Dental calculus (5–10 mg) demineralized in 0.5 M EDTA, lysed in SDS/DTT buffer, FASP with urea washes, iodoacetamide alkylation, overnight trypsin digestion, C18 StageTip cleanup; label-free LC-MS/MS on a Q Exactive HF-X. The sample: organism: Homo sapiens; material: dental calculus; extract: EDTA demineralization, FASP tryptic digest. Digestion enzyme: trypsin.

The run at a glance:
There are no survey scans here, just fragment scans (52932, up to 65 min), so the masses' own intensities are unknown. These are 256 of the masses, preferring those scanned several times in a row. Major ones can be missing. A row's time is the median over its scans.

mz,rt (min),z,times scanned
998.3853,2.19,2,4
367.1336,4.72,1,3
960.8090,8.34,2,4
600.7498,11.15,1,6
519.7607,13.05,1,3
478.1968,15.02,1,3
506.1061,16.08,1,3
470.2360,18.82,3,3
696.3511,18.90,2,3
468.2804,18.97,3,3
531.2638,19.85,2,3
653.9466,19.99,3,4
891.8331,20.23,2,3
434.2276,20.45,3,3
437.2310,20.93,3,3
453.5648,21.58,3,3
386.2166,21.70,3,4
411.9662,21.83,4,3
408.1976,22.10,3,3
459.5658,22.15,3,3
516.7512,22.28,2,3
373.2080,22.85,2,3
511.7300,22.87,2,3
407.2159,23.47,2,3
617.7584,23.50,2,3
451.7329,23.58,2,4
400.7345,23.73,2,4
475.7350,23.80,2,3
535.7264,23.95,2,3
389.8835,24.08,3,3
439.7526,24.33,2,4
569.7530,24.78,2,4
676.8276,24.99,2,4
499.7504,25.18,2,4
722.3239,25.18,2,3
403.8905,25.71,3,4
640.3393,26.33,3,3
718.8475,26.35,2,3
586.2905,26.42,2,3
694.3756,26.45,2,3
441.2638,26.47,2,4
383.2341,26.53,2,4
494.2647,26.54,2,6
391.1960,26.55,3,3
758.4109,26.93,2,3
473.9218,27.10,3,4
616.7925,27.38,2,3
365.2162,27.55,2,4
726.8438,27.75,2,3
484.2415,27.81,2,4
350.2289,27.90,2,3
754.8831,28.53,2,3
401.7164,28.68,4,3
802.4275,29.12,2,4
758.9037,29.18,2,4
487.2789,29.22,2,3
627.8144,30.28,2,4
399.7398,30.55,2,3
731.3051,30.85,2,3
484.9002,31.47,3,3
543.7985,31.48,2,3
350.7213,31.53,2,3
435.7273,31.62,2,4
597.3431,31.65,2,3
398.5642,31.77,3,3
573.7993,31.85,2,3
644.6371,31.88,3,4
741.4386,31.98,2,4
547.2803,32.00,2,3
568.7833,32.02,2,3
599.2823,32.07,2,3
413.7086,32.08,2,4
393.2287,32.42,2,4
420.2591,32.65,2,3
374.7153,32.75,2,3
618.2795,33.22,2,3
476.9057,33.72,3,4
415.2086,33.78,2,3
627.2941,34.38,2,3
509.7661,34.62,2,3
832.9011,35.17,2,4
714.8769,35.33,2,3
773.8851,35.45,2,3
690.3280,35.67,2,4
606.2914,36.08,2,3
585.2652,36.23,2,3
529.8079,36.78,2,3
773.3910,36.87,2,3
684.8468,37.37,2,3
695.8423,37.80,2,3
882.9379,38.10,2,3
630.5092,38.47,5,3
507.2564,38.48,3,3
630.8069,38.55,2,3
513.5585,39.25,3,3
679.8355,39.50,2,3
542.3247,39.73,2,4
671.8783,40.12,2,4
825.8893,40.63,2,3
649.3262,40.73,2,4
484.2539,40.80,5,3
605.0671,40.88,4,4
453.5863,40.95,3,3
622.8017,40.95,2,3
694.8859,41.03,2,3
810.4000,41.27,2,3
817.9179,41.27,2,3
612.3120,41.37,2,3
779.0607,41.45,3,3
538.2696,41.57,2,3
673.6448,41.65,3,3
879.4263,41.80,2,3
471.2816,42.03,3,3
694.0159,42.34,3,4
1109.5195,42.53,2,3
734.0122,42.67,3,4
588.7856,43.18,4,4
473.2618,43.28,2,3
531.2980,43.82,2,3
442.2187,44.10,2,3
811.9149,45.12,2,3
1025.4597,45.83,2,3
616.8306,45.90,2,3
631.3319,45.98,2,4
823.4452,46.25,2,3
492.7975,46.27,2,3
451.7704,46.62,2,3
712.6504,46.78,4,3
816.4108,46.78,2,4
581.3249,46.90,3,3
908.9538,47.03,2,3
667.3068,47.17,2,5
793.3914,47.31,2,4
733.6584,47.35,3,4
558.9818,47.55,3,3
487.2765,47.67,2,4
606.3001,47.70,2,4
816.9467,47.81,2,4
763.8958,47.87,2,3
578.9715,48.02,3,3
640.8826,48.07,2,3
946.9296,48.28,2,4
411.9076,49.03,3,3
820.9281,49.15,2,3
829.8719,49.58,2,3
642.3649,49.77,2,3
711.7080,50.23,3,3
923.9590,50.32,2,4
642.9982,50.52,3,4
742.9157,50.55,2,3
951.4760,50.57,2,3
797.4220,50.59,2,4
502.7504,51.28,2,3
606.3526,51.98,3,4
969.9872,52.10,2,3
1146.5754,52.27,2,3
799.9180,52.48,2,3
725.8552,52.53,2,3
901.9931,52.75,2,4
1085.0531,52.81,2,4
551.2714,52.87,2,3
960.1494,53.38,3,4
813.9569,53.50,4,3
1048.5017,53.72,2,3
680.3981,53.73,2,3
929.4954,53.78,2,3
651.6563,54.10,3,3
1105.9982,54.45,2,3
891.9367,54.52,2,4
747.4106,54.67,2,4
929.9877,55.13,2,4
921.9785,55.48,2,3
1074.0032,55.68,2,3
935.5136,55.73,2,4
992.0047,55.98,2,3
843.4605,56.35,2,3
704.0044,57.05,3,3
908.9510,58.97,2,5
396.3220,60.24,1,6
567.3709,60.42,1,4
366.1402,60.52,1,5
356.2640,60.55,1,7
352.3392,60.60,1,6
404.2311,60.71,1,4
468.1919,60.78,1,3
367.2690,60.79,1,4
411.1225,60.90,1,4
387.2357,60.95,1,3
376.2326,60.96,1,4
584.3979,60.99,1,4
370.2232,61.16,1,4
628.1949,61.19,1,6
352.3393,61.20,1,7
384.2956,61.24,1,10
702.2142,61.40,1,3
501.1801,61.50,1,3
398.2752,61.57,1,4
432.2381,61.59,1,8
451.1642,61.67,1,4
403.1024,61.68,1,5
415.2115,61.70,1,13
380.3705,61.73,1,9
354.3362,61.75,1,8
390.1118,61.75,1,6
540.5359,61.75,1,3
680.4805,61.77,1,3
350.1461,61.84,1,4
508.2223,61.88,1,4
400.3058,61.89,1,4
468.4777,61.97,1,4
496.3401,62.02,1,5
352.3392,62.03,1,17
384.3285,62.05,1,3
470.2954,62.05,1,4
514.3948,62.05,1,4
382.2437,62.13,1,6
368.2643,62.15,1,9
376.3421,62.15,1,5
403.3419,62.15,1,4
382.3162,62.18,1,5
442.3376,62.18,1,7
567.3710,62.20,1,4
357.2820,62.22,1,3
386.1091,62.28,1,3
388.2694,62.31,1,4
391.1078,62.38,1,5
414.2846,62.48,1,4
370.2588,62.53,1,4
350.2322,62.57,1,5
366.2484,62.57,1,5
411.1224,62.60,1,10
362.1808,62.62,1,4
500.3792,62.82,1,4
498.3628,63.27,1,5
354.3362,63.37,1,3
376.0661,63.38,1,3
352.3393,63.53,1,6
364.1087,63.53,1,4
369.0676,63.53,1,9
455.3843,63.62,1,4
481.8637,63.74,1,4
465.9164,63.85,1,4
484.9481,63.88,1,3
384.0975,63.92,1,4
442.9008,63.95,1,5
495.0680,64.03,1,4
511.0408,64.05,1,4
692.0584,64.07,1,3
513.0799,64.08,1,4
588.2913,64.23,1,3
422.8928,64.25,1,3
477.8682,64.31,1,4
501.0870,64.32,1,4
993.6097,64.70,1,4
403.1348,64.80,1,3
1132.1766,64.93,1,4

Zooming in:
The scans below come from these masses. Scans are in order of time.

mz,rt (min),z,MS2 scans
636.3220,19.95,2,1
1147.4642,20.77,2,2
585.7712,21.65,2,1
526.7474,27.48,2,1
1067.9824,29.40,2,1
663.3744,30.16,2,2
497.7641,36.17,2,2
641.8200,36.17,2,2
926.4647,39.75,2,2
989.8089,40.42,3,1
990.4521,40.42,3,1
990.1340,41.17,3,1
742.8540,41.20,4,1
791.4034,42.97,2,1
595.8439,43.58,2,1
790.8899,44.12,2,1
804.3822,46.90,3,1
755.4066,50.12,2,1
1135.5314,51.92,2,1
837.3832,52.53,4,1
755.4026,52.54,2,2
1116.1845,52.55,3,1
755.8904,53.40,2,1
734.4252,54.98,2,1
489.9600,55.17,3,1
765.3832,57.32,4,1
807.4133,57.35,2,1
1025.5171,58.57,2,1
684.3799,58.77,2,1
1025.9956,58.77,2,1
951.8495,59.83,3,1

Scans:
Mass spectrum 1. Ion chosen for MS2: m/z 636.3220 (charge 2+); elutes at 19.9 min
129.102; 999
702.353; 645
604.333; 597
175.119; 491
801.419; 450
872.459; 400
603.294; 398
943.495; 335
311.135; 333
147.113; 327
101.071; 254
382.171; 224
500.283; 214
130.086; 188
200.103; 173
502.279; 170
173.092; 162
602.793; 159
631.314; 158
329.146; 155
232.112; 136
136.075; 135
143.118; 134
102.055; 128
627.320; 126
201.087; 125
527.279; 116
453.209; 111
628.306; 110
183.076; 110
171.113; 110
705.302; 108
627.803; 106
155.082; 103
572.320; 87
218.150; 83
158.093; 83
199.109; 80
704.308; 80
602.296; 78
Putative peptide: Q[Deamidated]AQAAVAEQAQR (95%); alternatively QAQ[Deamidated]AAVAEQAQR (5%)
Same sequence; the site is what is uncertain.
Identified fragments for the leading candidate: 101.071 is imm. Q | 102.055 is a1 | 143.118 is internal-AV-CO | 158.093 is y1-NH3 | 171.113 is internal-AV | 173.092 is a2 | 175.119 is y1 | 183.076 is b2-H2O | 200.103 is internal-AQ | 201.087 is b2 | 311.135 is b3-H2O | 329.146 is b3 | 382.171 is b4-H2O | 453.209 is b5-H2O | 527.279 is y10-H2O++ | 627.320 is p-H2O++ | 627.803 is p-NH3++ | 628.306 is p-NH3++ isotope | 631.314 is y5 | 702.353 is y6 | 801.419 is y7 | 872.459 is y8 | 943.495 is y9

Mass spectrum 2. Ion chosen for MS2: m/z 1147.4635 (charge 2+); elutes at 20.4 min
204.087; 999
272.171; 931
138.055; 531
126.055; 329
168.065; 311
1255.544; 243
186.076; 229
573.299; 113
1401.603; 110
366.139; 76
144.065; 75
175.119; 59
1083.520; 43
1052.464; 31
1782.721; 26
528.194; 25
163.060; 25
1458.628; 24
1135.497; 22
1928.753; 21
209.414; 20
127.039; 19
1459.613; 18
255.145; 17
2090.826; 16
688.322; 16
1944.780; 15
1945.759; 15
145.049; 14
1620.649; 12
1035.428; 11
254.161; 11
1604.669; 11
Putative peptide: SYN[Glycan:HexNAc3Hex3Fuc1]DSVDPR (90%)
Identified fragments: 138.055 is HexNAc fragment oxonium | 144.065 is HexNAc fragment oxonium | 168.065 is HexNAc-2H2O oxonium | 175.119 is y1 | 186.076 is HexNAc-H2O oxonium | 204.087 is HexNAc oxonium | 254.161 is y2-H2O | 255.145 is y2-NH3 | 272.171 is y2 | 366.139 is HexHexNAc oxonium | 528.194 is Hex2HexNAc oxonium | 573.299 is y5 | 688.322 is y6 | 1052.464 is Y0 | 1255.544 is Y1 | 1401.603 is Y1+Fuc | 1458.628 is Y2 | 1604.669 is Y2+Fuc | 1620.649 is Y3 | 1782.721 is Y4 | 1944.780 is Y5

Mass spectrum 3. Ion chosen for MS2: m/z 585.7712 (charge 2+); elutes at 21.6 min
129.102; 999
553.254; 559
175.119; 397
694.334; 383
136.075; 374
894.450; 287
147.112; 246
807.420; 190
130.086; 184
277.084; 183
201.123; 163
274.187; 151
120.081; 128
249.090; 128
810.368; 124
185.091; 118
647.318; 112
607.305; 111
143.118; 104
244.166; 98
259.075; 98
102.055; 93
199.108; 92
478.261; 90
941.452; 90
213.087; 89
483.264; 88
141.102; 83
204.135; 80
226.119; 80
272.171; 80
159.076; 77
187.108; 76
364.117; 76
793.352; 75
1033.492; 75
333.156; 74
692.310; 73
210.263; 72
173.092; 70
Putative peptide: M[Oxidation]ESLSETTTR (99%)
Identified fragments: 102.055 is imm. E | 175.119 is y1 | 213.087 is b2-CH4SO | 249.090 is a2 | 259.075 is b2-H2O | 277.084 is b2 | 364.117 is b3 | 478.261 is y4 | 607.305 is y5 | 694.334 is y6 | 807.420 is y7 | 894.450 is y8

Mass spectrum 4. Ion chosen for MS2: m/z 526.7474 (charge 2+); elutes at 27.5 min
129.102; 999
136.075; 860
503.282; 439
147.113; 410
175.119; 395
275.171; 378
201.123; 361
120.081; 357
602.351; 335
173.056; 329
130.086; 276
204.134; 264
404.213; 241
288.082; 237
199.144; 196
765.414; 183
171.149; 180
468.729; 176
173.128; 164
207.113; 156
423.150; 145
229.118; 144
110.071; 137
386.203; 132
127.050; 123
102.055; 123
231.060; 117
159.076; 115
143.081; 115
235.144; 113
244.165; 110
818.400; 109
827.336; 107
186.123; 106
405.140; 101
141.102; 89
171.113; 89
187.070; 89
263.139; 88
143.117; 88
Putative peptide: GN[Deamidated]DYVVEAGK (98%)
Identified fragments: 102.055 is imm. E | 129.102 is y1-H2O | 130.086 is y1-NH3 | 136.075 is imm. Y | 147.113 is y1 | 171.149 is internal-VV-CO | 173.056 is b2 | 186.123 is y2-H2O | 199.144 is internal-VV | 201.123 is internal-VE-CO | 204.134 is y2 | 229.118 is internal-VE | 231.060 is internal-N[Deamidated]D | 235.144 is internal-YV-CO | 263.139 is internal-YV | 275.171 is y3 | 288.082 is b3 | 386.203 is y4-H2O | 404.213 is y4 | 503.282 is y5 | 602.351 is y6 | 765.414 is y7

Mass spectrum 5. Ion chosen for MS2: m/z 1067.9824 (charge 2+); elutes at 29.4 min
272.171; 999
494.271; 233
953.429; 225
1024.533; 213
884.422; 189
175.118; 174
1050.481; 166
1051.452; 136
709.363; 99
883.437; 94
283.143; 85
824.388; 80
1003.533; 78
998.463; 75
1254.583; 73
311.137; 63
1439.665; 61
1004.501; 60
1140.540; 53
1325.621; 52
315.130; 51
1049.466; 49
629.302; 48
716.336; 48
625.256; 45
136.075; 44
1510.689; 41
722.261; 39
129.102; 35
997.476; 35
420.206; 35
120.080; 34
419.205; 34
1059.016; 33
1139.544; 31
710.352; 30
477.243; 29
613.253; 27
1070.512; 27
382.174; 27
Putative peptide: FYANEANANAANPASGGAGN[Deamidated]PR (98%)
Identified fragments: 120.080 is imm. F | 136.075 is imm. Y | 175.118 is y1 | 272.171 is y2 | 283.143 is a2 | 311.137 is b2 | 315.130 is internal-ANE | 382.174 is b3 | 625.256 is b5 | 629.302 is y7 | 716.336 is y8 | 884.422 is y10 | 998.463 is y11 | 1140.540 is y13 | 1254.583 is y14 | 1325.621 is y15 | 1439.665 is y16 | 1510.689 is y17

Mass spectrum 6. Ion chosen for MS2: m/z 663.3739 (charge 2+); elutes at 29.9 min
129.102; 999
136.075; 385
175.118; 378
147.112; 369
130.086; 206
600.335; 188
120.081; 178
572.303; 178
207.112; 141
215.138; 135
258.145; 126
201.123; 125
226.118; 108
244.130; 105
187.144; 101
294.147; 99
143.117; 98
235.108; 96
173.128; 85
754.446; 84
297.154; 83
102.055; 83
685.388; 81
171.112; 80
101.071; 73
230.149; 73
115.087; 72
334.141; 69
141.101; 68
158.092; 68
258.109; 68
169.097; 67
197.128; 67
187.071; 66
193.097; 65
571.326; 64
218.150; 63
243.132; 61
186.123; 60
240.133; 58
Putative peptide: KGDNLILPAQQ[Deamidated]K (50%); alternatively KGDNLILPAQ[Deamidated]QK (30%)
Same sequence; the site is what is uncertain.
Identified fragments for the leading candidate: 101.071 is imm. Q | 129.102 is y1-H2O | 130.086 is y1-NH3 | 147.112 is y1 | 169.097 is b2-NH3 | 186.123 is b2 | 258.145 is y2-H2O | 572.303 is y5 | 685.388 is y6 | 754.446 is b7

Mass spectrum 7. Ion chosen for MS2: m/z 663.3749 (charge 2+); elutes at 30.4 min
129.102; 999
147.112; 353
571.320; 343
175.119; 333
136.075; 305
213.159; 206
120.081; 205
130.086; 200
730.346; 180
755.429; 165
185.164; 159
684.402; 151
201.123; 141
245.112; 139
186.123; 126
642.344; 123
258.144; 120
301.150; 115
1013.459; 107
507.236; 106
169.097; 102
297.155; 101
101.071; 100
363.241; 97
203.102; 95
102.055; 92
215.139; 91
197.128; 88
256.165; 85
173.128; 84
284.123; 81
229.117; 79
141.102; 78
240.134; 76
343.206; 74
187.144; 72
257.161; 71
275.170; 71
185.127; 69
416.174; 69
Putative peptide: KGDN[Deamidated]LILPAQQK (98%)
Identified fragments: 101.071 is imm. Q | 129.102 is y1-H2O | 130.086 is y1-NH3 | 147.112 is y1 | 169.097 is b2-NH3 | 186.123 is b2 | 257.161 is y2-H2O | 258.144 is y2-NH3 | 275.170 is y2 | 284.123 is b3-NH3 | 297.155 is internal-PAQ | 301.150 is b3 | 416.174 is b4 | 571.320 is y5 | 642.344 is b6 | 684.402 is y6 | 755.429 is b7

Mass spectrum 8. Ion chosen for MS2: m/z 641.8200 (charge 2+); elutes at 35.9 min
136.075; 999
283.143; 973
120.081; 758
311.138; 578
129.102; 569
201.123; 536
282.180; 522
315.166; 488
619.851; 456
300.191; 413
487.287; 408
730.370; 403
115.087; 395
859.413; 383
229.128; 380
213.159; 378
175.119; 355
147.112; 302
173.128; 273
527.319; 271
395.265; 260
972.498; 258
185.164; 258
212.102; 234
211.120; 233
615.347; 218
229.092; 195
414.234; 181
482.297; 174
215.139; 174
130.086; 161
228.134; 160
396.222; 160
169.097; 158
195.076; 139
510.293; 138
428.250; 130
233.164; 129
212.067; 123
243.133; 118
Putative peptide: YFIEN[Deamidated]GAPSGVK (99%)
Identified fragments: 120.081 is imm. F | 129.102 is y1-H2O | 130.086 is y1-NH3 | 136.075 is imm. Y | 147.112 is y1 | 169.097 is internal-AP | 215.139 is internal-IE-CO | 243.133 is internal-IE | 283.143 is a2 | 311.138 is b2 | 487.287 is y5 | 615.347 is y7 | 730.370 is y8 | 859.413 is y9 | 972.498 is y10

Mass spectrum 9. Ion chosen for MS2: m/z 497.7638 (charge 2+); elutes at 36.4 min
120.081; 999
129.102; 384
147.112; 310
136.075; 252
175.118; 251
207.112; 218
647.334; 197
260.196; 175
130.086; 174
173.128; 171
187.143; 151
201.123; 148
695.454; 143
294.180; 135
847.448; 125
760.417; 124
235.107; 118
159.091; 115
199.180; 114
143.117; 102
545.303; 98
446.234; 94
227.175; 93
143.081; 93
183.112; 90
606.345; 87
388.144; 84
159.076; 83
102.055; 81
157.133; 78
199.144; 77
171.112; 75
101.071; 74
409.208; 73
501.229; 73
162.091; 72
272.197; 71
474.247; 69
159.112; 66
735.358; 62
Putative peptide: FSISNAN[Deamidated]IK (60%); alternatively FSISN[Deamidated]ANIK (35%)
Same sequence; the site is what is uncertain.
Identified fragments for the leading candidate: 120.081 is imm. F | 129.102 is y1-H2O | 130.086 is y1-NH3 | 147.112 is y1 | 173.128 is internal-SI-CO | 183.112 is internal-SI-H2O | 201.123 is internal-SI | 207.112 is a2 | 235.107 is b2 | 260.196 is y2 | 388.144 is internal-SNAN[Deamidated] | 647.334 is y6 | 760.417 is y7 | 847.448 is y8

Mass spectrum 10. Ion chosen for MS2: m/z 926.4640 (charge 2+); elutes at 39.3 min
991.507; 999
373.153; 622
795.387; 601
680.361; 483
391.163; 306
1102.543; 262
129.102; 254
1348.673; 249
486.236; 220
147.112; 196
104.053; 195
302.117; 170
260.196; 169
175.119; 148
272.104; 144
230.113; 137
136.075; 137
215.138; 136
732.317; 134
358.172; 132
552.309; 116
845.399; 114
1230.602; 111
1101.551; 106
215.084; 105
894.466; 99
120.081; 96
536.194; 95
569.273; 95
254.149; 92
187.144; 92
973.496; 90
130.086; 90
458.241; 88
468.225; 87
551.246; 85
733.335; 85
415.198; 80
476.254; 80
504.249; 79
Putative peptide: ASMTITQQPVN[Deamidated]GAYEIK (99%)
Identified fragments: 104.053 is imm. M | 129.102 is y1-H2O | 130.086 is y1-NH3 | 136.075 is imm. Y | 147.112 is y1 | 187.144 is internal-TI-CO | 215.138 is internal-TI | 230.113 is internal-TQ | 260.196 is y2 | 272.104 is b3-H2O | 358.172 is internal-TQQ | 373.153 is b4-H2O | 391.163 is b4 | 476.254 is a5 | 486.236 is b5-H2O | 504.249 is b5 | 680.361 is y6 | 795.387 is y7 | 973.496 is y9-H2O | 991.507 is y9 | 1101.551 is y10-H2O | 1102.543 is y10-NH3 | 1230.602 is y11-NH3 | 1348.673 is y12

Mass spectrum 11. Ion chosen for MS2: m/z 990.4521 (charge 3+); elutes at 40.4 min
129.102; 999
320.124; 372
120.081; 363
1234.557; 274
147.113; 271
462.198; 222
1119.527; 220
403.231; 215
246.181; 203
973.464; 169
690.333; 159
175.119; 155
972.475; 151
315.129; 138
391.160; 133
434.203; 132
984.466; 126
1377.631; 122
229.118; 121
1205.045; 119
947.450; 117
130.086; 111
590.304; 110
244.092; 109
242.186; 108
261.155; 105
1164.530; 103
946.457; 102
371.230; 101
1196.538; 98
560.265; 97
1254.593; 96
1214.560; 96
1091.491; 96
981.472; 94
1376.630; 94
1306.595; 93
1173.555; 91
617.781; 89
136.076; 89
Putative peptide: IQ[Deamidated]EGLTATTFEEDGVAAGNHEYC[Carbamidomethyl]VEVK picked at isotope +1 (55%)
Identified fragments: 120.081 is imm. F | 129.102 is y1-H2O | 130.086 is y1-NH3 | 136.076 is imm. Y | 147.113 is y1 | 246.181 is y2 | 617.781 is y10++ | 1205.045 is y22-H2O++ | 1234.557 is y10 | 1376.630 is y12 | 1377.631 is y12 isotope

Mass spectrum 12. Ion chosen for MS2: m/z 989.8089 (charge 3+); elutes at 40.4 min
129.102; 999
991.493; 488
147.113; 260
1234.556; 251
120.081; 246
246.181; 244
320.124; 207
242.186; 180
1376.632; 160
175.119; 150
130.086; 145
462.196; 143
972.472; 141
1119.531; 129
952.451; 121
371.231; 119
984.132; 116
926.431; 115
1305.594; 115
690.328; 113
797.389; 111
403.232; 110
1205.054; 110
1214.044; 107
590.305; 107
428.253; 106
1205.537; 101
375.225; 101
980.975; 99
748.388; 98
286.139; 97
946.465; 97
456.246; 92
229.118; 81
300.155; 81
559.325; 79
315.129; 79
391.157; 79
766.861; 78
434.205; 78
Putative peptide: IKEGLTATTFEEDGVAAGNHEYC[Carbamidomethyl]VEVK (99%)
Identified fragments: 120.081 is imm. F | 129.102 is y1-H2O | 130.086 is y1-NH3 | 147.113 is y1 | 229.118 is internal-VE | 242.186 is b2 | 246.181 is y2 | 300.155 is internal-EGL | 371.231 is b3 | 375.225 is y3 | 428.253 is b4 | 766.861 is y14++ | 797.389 is y6 | 926.431 is y7 | 984.132 is p-NH3+++ | 1205.537 is y22-NH3++ | 1214.044 is y22++ | 1234.556 is y10 | 1305.594 is y11 | 1376.632 is y12

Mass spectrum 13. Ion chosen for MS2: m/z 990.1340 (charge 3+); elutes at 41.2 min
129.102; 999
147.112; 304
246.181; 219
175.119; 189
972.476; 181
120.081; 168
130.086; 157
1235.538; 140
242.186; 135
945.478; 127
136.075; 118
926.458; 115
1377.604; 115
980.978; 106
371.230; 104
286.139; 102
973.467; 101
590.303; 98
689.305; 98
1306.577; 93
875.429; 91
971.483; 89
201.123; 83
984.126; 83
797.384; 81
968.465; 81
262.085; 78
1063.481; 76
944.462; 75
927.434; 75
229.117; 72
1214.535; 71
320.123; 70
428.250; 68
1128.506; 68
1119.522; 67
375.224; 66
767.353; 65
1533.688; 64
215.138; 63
Relative to scan 12, the neutral mass is about 0.98 Da heavier. Shared peaks include scan 12's b2, b3, b4, y1, y2, y3 and y6. Moved by the same mass, divided by the ion's charge: that scan's y10 to 1235.538, y11 to 1306.577, y12 to 1377.604, y14++ to 767.353, y22++ to 1214.535.
Putative peptide: IKEGLTATTFEEDGVAAGN[Deamidated]HEYC[Carbamidomethyl]VEVK (95%)
Identified fragments: 120.081 is imm. F | 129.102 is y1-H2O | 130.086 is y1-NH3 | 136.075 is imm. Y | 147.112 is y1 | 201.123 is internal-VE-CO | 215.138 is internal-LT | 229.117 is internal-VE | 242.186 is b2 | 246.181 is y2 | 371.230 is b3 | 375.224 is y3 | 428.250 is b4 | 689.305 is y12++ | 767.353 is y14++ | 797.384 is y6 | 944.462 is b19-H2O++ | 984.126 is p-H2O+++ | 1063.481 is y8 | 1128.506 is y20++ | 1214.535 is y22++ | 1235.538 is y10 | 1306.577 is y11 | 1377.604 is y12 | 1533.688 is y14

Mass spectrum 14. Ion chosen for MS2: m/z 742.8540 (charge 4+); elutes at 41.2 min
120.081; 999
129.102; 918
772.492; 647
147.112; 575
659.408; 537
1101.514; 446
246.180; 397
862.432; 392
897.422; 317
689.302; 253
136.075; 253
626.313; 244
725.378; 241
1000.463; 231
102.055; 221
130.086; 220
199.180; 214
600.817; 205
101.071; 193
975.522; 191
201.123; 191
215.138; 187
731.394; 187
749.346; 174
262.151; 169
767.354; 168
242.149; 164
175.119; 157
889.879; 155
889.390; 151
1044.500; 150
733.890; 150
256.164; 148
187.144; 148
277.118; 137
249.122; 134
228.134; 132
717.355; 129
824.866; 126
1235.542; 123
The same neutral mass as scan 13, in a different charge state and at about the same time. The peaks in common include that scan's y1, y2, y10, y12++ and y14++.
Putative peptide: IKEGLTATTFEEDGVAAGN[Deamidated]HEYC[Carbamidomethyl]VEVK (80%)
Identified fragments: 102.055 is imm. E | 120.081 is imm. F | 129.102 is y1-H2O | 130.086 is y1-NH3 | 136.075 is imm. Y | 147.112 is y1 | 228.134 is internal-GVA | 242.149 is internal-VAA | 246.180 is y2 | 689.302 is y12++ | 767.354 is y14++ | 824.866 is y15++ | 889.390 is y16++ | 1235.542 is y10

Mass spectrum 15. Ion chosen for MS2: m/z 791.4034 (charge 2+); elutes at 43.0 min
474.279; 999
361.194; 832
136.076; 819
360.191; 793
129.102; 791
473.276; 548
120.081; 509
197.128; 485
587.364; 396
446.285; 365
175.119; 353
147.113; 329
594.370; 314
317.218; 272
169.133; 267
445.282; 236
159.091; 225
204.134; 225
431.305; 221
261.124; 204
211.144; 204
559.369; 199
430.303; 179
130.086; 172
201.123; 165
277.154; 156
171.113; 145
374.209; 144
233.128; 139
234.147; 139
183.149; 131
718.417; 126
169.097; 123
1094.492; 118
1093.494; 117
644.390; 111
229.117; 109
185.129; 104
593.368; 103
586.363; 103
Putative peptide: YPLINANNAEDFAK picked at isotope +2 (45%)
Identified fragments: 120.081 is imm. F | 129.102 is y1-H2O | 130.086 is y1-NH3 | 136.076 is imm. Y | 147.113 is y1 | 201.123 is y2-NH3 | 233.128 is a2 | 261.124 is b2 | 374.209 is b3 | 1093.494 is y10 | 1094.492 is y10 isotope

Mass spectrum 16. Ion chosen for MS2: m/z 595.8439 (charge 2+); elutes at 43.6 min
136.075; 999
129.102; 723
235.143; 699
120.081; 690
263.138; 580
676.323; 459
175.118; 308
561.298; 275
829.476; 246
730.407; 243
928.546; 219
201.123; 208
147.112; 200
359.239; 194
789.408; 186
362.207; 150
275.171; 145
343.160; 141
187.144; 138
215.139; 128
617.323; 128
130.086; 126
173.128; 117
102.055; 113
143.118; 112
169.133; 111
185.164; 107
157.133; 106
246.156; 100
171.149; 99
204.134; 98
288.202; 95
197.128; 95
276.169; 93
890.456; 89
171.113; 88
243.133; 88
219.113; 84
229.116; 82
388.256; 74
Putative peptide: VYVVLNDIAGK (99%)
Identified fragments: 129.102 is y1-H2O | 130.086 is y1-NH3 | 136.075 is imm. Y | 147.112 is y1 | 201.123 is internal-DI-CO | 204.134 is y2 | 229.116 is internal-DI | 235.143 is a2 | 263.138 is b2 | 275.171 is y3 | 343.160 is internal-LND | 362.207 is b3 | 388.256 is y4 | 617.323 is y6 | 730.407 is y7 | 829.476 is y8 | 928.546 is y9

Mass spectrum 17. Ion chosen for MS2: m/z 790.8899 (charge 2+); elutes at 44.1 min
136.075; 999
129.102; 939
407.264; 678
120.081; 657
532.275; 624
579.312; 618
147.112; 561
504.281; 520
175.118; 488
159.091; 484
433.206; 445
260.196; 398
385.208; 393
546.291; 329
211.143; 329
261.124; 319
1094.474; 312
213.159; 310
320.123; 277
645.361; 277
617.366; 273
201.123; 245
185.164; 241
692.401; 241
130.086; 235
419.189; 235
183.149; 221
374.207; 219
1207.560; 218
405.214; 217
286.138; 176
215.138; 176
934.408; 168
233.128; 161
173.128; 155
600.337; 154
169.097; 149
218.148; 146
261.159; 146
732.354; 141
Putative peptide: YPLIN[Deamidated]ANNAEDFAK (25%); alternatively YPLINANN[Deamidated]AEDFAK (15%); alternatively YPLINAN[Deamidated]NAEDFAK (15%)
Same sequence; the site is what is uncertain.
Identified fragments for the leading candidate: 120.081 is imm. F | 129.102 is y1-H2O | 130.086 is y1-NH3 | 136.075 is imm. Y | 147.112 is y1 | 201.123 is y2-NH3 | 218.148 is y2 | 233.128 is a2 | 261.124 is b2 | 374.207 is b3 | 1094.474 is y10 | 1207.560 is y11

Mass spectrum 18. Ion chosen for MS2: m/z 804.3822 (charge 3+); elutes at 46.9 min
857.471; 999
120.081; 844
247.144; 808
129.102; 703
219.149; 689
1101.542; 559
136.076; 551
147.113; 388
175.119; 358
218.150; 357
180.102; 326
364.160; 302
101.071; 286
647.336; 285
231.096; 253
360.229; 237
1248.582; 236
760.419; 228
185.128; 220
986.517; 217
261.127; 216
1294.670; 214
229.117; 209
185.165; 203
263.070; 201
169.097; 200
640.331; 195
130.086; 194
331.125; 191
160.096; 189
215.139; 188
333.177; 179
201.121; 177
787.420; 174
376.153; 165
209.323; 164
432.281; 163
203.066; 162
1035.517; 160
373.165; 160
Putative peptide: none found

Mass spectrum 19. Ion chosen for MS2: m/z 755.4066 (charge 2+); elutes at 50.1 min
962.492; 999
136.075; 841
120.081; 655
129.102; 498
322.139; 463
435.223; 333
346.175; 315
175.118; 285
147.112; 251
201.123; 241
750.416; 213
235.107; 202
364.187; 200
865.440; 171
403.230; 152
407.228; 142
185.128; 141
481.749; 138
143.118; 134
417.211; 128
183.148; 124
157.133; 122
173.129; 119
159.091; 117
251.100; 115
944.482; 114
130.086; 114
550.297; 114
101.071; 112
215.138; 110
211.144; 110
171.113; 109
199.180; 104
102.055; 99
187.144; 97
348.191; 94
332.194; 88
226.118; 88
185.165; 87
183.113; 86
Putative peptide: LSYALPN[Deamidated]SLFAGQK (99%)
Identified fragments: 101.071 is imm. Q | 120.081 is imm. F | 129.102 is y1-H2O | 130.086 is y1-NH3 | 136.075 is imm. Y | 147.112 is y1 | 157.133 is internal-AL-CO | 173.129 is a2 | 183.113 is b2-H2O | 183.148 is internal-LP-CO | 185.128 is internal-AL | 201.123 is b2 | 211.144 is internal-LP | 235.107 is internal-YA | 251.100 is internal-SY | 322.139 is internal-SYA | 332.194 is y3 | 346.175 is b3-H2O | 348.191 is internal-YAL | 364.187 is b3 | 403.230 is y4 | 407.228 is a4 | 417.211 is b4-H2O | 435.223 is b4 | 481.749 is y9++ | 550.297 is y5 | 750.416 is y7 | 865.440 is y8 | 944.482 is y9-H2O | 962.492 is y9

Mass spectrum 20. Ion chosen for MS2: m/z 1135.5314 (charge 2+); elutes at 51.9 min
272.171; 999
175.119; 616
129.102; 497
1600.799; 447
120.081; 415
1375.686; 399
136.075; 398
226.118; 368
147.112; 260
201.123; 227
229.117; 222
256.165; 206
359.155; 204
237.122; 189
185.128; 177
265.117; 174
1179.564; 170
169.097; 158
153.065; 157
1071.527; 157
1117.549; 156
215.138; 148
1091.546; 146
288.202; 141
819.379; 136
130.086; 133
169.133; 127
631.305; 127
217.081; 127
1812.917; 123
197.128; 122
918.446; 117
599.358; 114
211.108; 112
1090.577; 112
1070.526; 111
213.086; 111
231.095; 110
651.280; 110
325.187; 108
Putative peptide: TYFGAEPQPVNFVEASDQ[Deamidated]IR picked at isotope +1 (85%)
Identified fragments: 120.081 is imm. F | 136.075 is imm. Y | 175.119 is y1 | 237.122 is a2 | 265.117 is b2 | 288.202 is y2 | 325.187 is internal-QPV | 631.305 is y11-NH3++ | 651.280 is b6-H2O | 819.379 is y7 | 918.446 is y8 | 1179.564 is y10 | 1375.686 is y12 | 1600.799 is y14

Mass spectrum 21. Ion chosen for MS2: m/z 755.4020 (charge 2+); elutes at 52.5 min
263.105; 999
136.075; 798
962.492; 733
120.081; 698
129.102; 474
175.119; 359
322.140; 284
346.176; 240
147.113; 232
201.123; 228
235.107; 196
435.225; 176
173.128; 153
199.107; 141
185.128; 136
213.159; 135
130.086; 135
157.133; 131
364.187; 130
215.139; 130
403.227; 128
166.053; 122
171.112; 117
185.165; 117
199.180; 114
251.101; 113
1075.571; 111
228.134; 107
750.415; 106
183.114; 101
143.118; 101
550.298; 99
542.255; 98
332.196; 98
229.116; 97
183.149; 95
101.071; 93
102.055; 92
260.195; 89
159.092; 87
Same precursor as scan 19, but 2 min later. The peaks in common include scan 19's b3, b4, y1, y3, y4, y5, y7 and y9.
Putative peptide: LSYALPN[Deamidated]SLFAGQK (98%)
Identified fragments: 101.071 is imm. Q | 120.081 is imm. F | 129.102 is y1-H2O | 130.086 is y1-NH3 | 136.075 is imm. Y | 147.113 is y1 | 157.133 is internal-AL-CO | 173.128 is a2 | 183.114 is b2-H2O | 185.128 is internal-AL | 201.123 is b2 | 235.107 is internal-YA | 251.101 is internal-SY | 322.140 is internal-SYA | 332.196 is y3 | 346.176 is b3-H2O | 364.187 is b3 | 403.227 is y4 | 435.225 is b4 | 550.298 is y5 | 750.415 is y7 | 962.492 is y9 | 1075.571 is y10

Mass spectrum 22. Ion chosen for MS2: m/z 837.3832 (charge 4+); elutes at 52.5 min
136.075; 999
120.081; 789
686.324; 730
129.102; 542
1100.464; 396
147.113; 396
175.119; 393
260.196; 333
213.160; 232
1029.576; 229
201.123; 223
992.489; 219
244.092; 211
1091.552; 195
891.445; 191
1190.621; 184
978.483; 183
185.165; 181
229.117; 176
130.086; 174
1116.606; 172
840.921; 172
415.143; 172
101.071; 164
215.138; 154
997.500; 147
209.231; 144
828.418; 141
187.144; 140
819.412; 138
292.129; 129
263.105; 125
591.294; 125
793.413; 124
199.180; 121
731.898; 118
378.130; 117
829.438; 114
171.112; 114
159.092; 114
Putative peptide: LRDWDPSDDYQFQDFDIVVTGKN[Deamidated]ESDIK (85%)
Identified fragments: 101.071 is imm. Q | 120.081 is imm. F | 129.102 is y1-H2O | 130.086 is y1-NH3 | 136.075 is imm. Y | 147.113 is y1 | 159.092 is imm. W | 185.165 is internal-IV-CO | 201.123 is internal-VT | 213.160 is internal-IV | 229.117 is internal-DI | 244.092 is internal-QD | 260.196 is y2 | 263.105 is internal-DF | 292.129 is internal-YQ | 378.130 is internal-DFD | 415.143 is internal-DPSD | 591.294 is y5 | 686.324 is b5 | 840.921 is y15++ | 891.445 is y8 | 978.483 is y17++ | 992.489 is y9 | 1091.552 is y10 | 1100.464 is b9 | 1190.621 is y11

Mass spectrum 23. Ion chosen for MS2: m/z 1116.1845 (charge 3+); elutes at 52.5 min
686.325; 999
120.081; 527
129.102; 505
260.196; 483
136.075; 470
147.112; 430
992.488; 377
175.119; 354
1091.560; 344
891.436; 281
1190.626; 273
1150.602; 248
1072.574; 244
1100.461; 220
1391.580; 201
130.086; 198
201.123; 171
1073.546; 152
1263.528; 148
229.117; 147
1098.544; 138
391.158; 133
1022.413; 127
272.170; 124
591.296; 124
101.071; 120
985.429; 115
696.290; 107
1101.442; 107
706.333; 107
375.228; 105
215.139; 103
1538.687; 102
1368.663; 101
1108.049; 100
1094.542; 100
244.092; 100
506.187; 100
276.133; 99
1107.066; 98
Same neutral mass as scan 22, in a different charge state and at about the same time. Shared peaks include scan 22's b9, y1, y2, y5, y8, y9, y10 and y11.
Putative peptide: LRDWDPSDDYQFQDFDIVVTGKN[Deamidated]ESDIK (98%)
Identified fragments: 101.071 is imm. Q | 120.081 is imm. F | 129.102 is y1-H2O | 130.086 is y1-NH3 | 136.075 is imm. Y | 147.112 is y1 | 201.123 is internal-VT | 229.117 is internal-DI | 244.092 is internal-QD | 260.196 is y2 | 276.133 is internal-QF | 375.228 is y3 | 391.158 is internal-FQD | 506.187 is internal-QDFD | 591.296 is y5 | 686.325 is b5 | 696.290 is b11++ | 706.333 is y6 | 891.436 is y8 | 985.429 is b8 | 992.488 is y9 | 1022.413 is b16++ | 1073.546 is y10-H2O | 1091.560 is y10 | 1100.461 is b9 | 1190.626 is y11 | 1263.528 is b10 | 1391.580 is b11

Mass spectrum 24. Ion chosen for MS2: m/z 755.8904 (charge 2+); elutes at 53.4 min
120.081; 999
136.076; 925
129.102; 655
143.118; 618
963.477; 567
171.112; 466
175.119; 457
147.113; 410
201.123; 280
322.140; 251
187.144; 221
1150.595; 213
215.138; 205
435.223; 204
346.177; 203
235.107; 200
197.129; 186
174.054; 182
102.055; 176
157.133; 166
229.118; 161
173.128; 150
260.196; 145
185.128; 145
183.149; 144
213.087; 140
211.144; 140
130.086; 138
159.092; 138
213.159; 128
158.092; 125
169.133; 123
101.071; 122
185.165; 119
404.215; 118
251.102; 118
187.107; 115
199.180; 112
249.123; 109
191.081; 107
Relative to scan 19, the neutral mass is about 0.97 Da heavier. The peaks in common include scan 19's b2, b4 and y1. Moved by the same mass: that scan's y9 to 963.477.
Putative peptide: LSYALPN[Deamidated]SLFAGQ[Deamidated]K (65%)
Identified fragments: 120.081 is imm. F | 129.102 is y1-H2O | 130.086 is y1-NH3 | 136.076 is imm. Y | 147.113 is y1 | 173.128 is a2 | 201.123 is b2 | 322.140 is internal-SYA | 346.177 is b3-H2O | 404.215 is y4 | 435.223 is b4 | 963.477 is y9

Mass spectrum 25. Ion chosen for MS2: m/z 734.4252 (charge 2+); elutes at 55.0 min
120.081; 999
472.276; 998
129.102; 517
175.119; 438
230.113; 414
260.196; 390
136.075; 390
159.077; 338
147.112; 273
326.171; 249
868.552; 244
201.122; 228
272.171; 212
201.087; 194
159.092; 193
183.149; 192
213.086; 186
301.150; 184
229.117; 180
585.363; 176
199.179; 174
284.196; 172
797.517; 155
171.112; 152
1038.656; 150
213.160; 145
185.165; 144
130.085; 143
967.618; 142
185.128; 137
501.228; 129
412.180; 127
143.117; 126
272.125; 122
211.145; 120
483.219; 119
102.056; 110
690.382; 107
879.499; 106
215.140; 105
Putative peptide: TGAAQ[Deamidated]AVALVLPDLK (99%)
Identified fragments: 129.102 is y1-H2O | 130.085 is y1-NH3 | 143.117 is internal-AV-CO | 147.112 is y1 | 159.077 is b2 | 171.112 is internal-AV | 183.149 is internal-LP-CO | 185.128 is internal-AL | 185.165 is internal-LV-CO | 201.087 is internal-AQ[Deamidated] | 201.122 is internal-DL-CO | 211.145 is internal-LP | 213.086 is internal-PD | 213.160 is internal-LV | 229.117 is internal-DL | 230.113 is b3 | 260.196 is y2 | 272.125 is internal-AAQ[Deamidated] | 284.196 is internal-VAL | 301.150 is b4 | 326.171 is internal-LPD | 412.180 is b5-H2O | 472.276 is y4 | 483.219 is b6-H2O | 501.228 is b6 | 585.363 is y5 | 797.517 is y7 | 868.552 is y8 | 967.618 is y9 | 1038.656 is y10

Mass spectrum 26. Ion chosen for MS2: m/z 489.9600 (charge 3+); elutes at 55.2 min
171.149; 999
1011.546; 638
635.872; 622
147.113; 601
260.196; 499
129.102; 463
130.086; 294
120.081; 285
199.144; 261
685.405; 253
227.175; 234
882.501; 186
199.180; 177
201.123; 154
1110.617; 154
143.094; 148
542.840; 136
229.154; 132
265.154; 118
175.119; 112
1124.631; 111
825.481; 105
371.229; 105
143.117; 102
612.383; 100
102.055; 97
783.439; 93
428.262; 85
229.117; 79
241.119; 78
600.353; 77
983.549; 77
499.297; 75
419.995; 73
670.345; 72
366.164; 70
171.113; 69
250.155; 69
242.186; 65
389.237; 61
Putative peptide: TGAAQAVALVLPDLK picked at isotope +1 (85%)
Identified fragments: 129.102 is y1-H2O | 130.086 is y1-NH3 | 147.113 is y1 | 242.186 is y2-H2O | 260.196 is y2 | 670.345 is b8 | 783.439 is b9 | 882.501 is b10

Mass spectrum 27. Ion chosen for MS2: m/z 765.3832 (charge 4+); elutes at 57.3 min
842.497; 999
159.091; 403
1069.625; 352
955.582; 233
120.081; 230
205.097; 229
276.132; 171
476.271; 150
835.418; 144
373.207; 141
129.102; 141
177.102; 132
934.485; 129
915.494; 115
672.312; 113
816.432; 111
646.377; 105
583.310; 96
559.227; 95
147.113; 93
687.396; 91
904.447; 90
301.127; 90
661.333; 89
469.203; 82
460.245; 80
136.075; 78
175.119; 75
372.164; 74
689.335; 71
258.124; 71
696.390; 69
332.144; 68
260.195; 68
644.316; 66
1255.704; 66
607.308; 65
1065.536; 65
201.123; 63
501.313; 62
Putative peptide: FRIEDGFSLKEQLQ[Deamidated]DM[Oxidation]GLVDLFSPEK (40%); alternatively FRIEDGFSLKEQ[Deamidated]LQDM[Oxidation]GLVDLFSPEK (40%)
Same sequence; the site is what is uncertain.
Identified fragments for the leading candidate: 120.081 is imm. F | 129.102 is y1-H2O | 147.113 is y1 | 373.207 is y3 | 607.308 is y5 | 661.333 is b5 | 835.418 is y7 | 904.447 is b15++ | 934.485 is y8 | 1065.536 is b9

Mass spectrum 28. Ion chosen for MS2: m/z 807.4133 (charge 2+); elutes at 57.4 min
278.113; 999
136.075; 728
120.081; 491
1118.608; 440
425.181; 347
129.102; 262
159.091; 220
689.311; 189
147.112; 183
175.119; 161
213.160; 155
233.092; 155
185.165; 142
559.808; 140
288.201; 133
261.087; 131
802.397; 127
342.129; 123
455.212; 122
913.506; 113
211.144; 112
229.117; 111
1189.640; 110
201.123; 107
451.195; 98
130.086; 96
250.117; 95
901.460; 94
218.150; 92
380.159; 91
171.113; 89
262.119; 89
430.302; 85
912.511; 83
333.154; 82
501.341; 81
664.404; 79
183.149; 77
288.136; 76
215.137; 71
Putative peptide: YNFAPEN[Deamidated]IYALVAK (95%)
Identified fragments: 120.081 is imm. F | 129.102 is y1-H2O | 130.086 is y1-NH3 | 136.075 is imm. Y | 147.112 is y1 | 171.113 is internal-VA | 185.165 is internal-LV-CO | 201.123 is y2-NH3 | 213.160 is internal-LV | 218.150 is y2 | 229.117 is internal-N[Deamidated]I | 250.117 is a2 | 261.087 is b2-NH3 | 262.119 is internal-NF | 278.113 is b2 | 333.154 is internal-NFA | 342.129 is internal-PEN[Deamidated] | 425.181 is b3 | 430.302 is y4 | 455.212 is internal-PEN[Deamidated]I | 501.341 is y5 | 559.808 is y10++ | 664.404 is y6 | 689.311 is internal-PEN[Deamidated]IYA | 1118.608 is y10 | 1189.640 is y11

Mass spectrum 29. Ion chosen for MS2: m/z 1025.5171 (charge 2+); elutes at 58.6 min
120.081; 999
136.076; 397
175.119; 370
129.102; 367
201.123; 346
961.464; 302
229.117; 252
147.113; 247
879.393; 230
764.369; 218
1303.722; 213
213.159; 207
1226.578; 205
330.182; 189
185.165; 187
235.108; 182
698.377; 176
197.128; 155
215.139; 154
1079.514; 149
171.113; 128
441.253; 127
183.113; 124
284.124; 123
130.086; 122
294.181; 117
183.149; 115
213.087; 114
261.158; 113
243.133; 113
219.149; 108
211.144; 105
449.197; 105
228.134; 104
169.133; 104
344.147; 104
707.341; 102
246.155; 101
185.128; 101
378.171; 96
Putative peptide: ISFVDYVFSLN[Deamidated]GGQNFNK (75%)
Identified fragments: 120.081 is imm. F | 129.102 is y1-H2O | 130.086 is y1-NH3 | 136.076 is imm. Y | 147.113 is y1 | 183.113 is b2-H2O | 201.123 is b2 | 229.117 is internal-LN[Deamidated] | 235.108 is internal-SF | 261.158 is y2 | 330.182 is b3-H2O | 707.341 is y6 | 764.369 is y7 | 879.393 is y8 | 1079.514 is y10 | 1226.578 is y11

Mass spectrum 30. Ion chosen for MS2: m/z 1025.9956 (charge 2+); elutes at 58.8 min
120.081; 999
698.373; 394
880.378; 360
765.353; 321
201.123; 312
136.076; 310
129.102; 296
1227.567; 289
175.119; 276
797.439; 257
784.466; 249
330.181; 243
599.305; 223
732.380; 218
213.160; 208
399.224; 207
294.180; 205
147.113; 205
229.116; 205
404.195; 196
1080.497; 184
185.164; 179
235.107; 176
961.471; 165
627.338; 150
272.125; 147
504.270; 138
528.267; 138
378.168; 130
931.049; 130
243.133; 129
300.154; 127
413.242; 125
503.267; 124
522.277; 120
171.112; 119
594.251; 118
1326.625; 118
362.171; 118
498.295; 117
Putative peptide: ISFVDYVFSLN[Deamidated]GGQNFN[Deamidated]K (50%); alternatively ISFVDYVFSLN[Deamidated]GGQ[Deamidated]NFNK (25%); alternatively ISFVDYVFSLN[Deamidated]GGQN[Deamidated]FNK (15%)
Same sequence; the site is what is uncertain.
Identified fragments for the leading candidate: 120.081 is imm. F | 129.102 is y1-H2O | 136.076 is imm. Y | 147.113 is y1 | 201.123 is b2 | 330.181 is b3-H2O | 362.171 is internal-FVD | 378.168 is internal-VDY | 765.353 is y7 | 880.378 is y8 | 1080.497 is y10 | 1227.567 is y11 | 1326.625 is y12

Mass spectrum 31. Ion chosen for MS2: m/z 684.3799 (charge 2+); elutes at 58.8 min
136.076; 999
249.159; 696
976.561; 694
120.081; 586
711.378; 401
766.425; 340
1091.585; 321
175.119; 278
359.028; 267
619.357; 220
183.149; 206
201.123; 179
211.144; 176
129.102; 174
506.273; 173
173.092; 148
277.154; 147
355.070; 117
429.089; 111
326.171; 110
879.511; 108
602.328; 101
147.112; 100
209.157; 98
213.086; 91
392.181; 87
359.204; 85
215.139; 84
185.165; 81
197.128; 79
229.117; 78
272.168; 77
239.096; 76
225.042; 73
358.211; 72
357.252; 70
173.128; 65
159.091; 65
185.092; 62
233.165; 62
Putative peptide: YIDPLFIFSPR (90%)
Identified fragments: 120.081 is imm. F | 136.076 is imm. Y | 175.119 is y1 | 183.149 is internal-PL-CO | 185.092 is internal-SP | 201.123 is internal-ID-CO | 211.144 is internal-PL | 213.086 is internal-DP | 229.117 is internal-ID | 249.159 is a2 | 272.168 is y2 | 277.154 is b2 | 326.171 is internal-IDP | 358.211 is internal-PLF | 359.204 is y3 | 392.181 is b3 | 506.273 is y4 | 619.357 is y5 | 766.425 is y6 | 879.511 is y7 | 976.561 is y8 | 1091.585 is y9

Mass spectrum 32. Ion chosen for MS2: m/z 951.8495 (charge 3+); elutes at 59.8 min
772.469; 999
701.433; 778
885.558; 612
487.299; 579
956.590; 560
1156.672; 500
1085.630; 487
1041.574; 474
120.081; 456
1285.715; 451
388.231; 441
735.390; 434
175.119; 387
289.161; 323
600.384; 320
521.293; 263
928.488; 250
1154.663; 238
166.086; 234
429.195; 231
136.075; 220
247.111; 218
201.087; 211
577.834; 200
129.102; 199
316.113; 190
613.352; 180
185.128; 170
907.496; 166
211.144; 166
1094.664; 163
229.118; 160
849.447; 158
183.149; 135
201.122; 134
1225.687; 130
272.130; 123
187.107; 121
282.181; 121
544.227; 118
Putative peptide: VM[Oxidation]QAGKP[Oxidation]LAIIAEDVEAEALATLVVNR (65%)
Identified fragments: 175.119 is y1 | 185.128 is internal-LA | 201.087 is internal-AE | 201.122 is internal-VE-CO | 229.118 is internal-VE | 247.111 is b2 | 289.161 is y2 | 316.113 is internal-AED | 388.231 is y3 | 487.299 is y4 | 521.293 is b10++ | 577.834 is b11++ | 600.384 is y5 | 613.352 is b12++ | 701.433 is y6 | 735.390 is b14++ | 772.469 is y7 | 849.447 is b16++ | 885.558 is y8 | 928.488 is b9 | 956.590 is y9 | 1041.574 is b10 | 1085.630 is y10 | 1154.663 is b11 | 1156.672 is y11 | 1225.687 is b12 | 1285.715 is y12

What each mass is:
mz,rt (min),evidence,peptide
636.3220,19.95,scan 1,Q[Deamidated]AQAAVAEQAQR (site uncertain)
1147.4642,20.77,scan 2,SYN[Glycan:HexNAc3Hex3Fuc1]DSVDPR
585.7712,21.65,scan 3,M[Oxidation]ESLSETTTR
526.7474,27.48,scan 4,GN[Deamidated]DYVVEAGK
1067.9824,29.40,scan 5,FYANEANANAANPASGGAGN[Deamidated]PR
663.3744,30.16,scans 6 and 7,KGDN[Deamidated]LILPAQQK
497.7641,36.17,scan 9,FSISNAN[Deamidated]IK (site uncertain)
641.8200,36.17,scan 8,YFIEN[Deamidated]GAPSGVK
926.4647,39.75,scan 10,ASMTITQQPVN[Deamidated]GAYEIK
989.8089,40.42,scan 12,IKEGLTATTFEEDGVAAGNHEYC[Carbamidomethyl]VEVK
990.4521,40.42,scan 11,IQ[Deamidated]EGLTATTFEEDGVAAGNHEYC[Carbamidomethyl]VEVK picked at isotope +1 (uncertain)
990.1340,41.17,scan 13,IKEGLTATTFEEDGVAAGN[Deamidated]HEYC[Carbamidomethyl]VEVK
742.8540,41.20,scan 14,IKEGLTATTFEEDGVAAGN[Deamidated]HEYC[Carbamidomethyl]VEVK (uncertain)
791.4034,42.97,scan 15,YPLINANNAEDFAK picked at isotope +2 (only a guess)
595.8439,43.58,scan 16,VYVVLNDIAGK
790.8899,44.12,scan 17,YPLIN[Deamidated]ANNAEDFAK (only a guess)
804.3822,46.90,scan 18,unassigned
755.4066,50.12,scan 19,LSYALPN[Deamidated]SLFAGQK
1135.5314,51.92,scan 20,TYFGAEPQPVNFVEASDQ[Deamidated]IR picked at isotope +1
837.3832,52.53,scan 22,LRDWDPSDDYQFQDFDIVVTGKN[Deamidated]ESDIK
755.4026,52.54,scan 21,LSYALPN[Deamidated]SLFAGQK
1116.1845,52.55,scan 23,LRDWDPSDDYQFQDFDIVVTGKN[Deamidated]ESDIK
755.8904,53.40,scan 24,LSYALPN[Deamidated]SLFAGQ[Deamidated]K (uncertain)
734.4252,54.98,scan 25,TGAAQ[Deamidated]AVALVLPDLK
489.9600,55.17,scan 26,TGAAQAVALVLPDLK picked at isotope +1
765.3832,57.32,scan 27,FRIEDGFSLKEQLQ[Deamidated]DM[Oxidation]GLVDLFSPEK (only a guess)
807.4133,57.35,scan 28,YNFAPEN[Deamidated]IYALVAK
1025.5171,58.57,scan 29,ISFVDYVFSLN[Deamidated]GGQNFNK (uncertain)
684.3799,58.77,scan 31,YIDPLFIFSPR
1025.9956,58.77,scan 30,ISFVDYVFSLN[Deamidated]GGQNFN[Deamidated]K (site uncertain)
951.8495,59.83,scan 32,VM[Oxidation]QAGKP[Oxidation]LAIIAEDVEAEALATLVVNR (uncertain)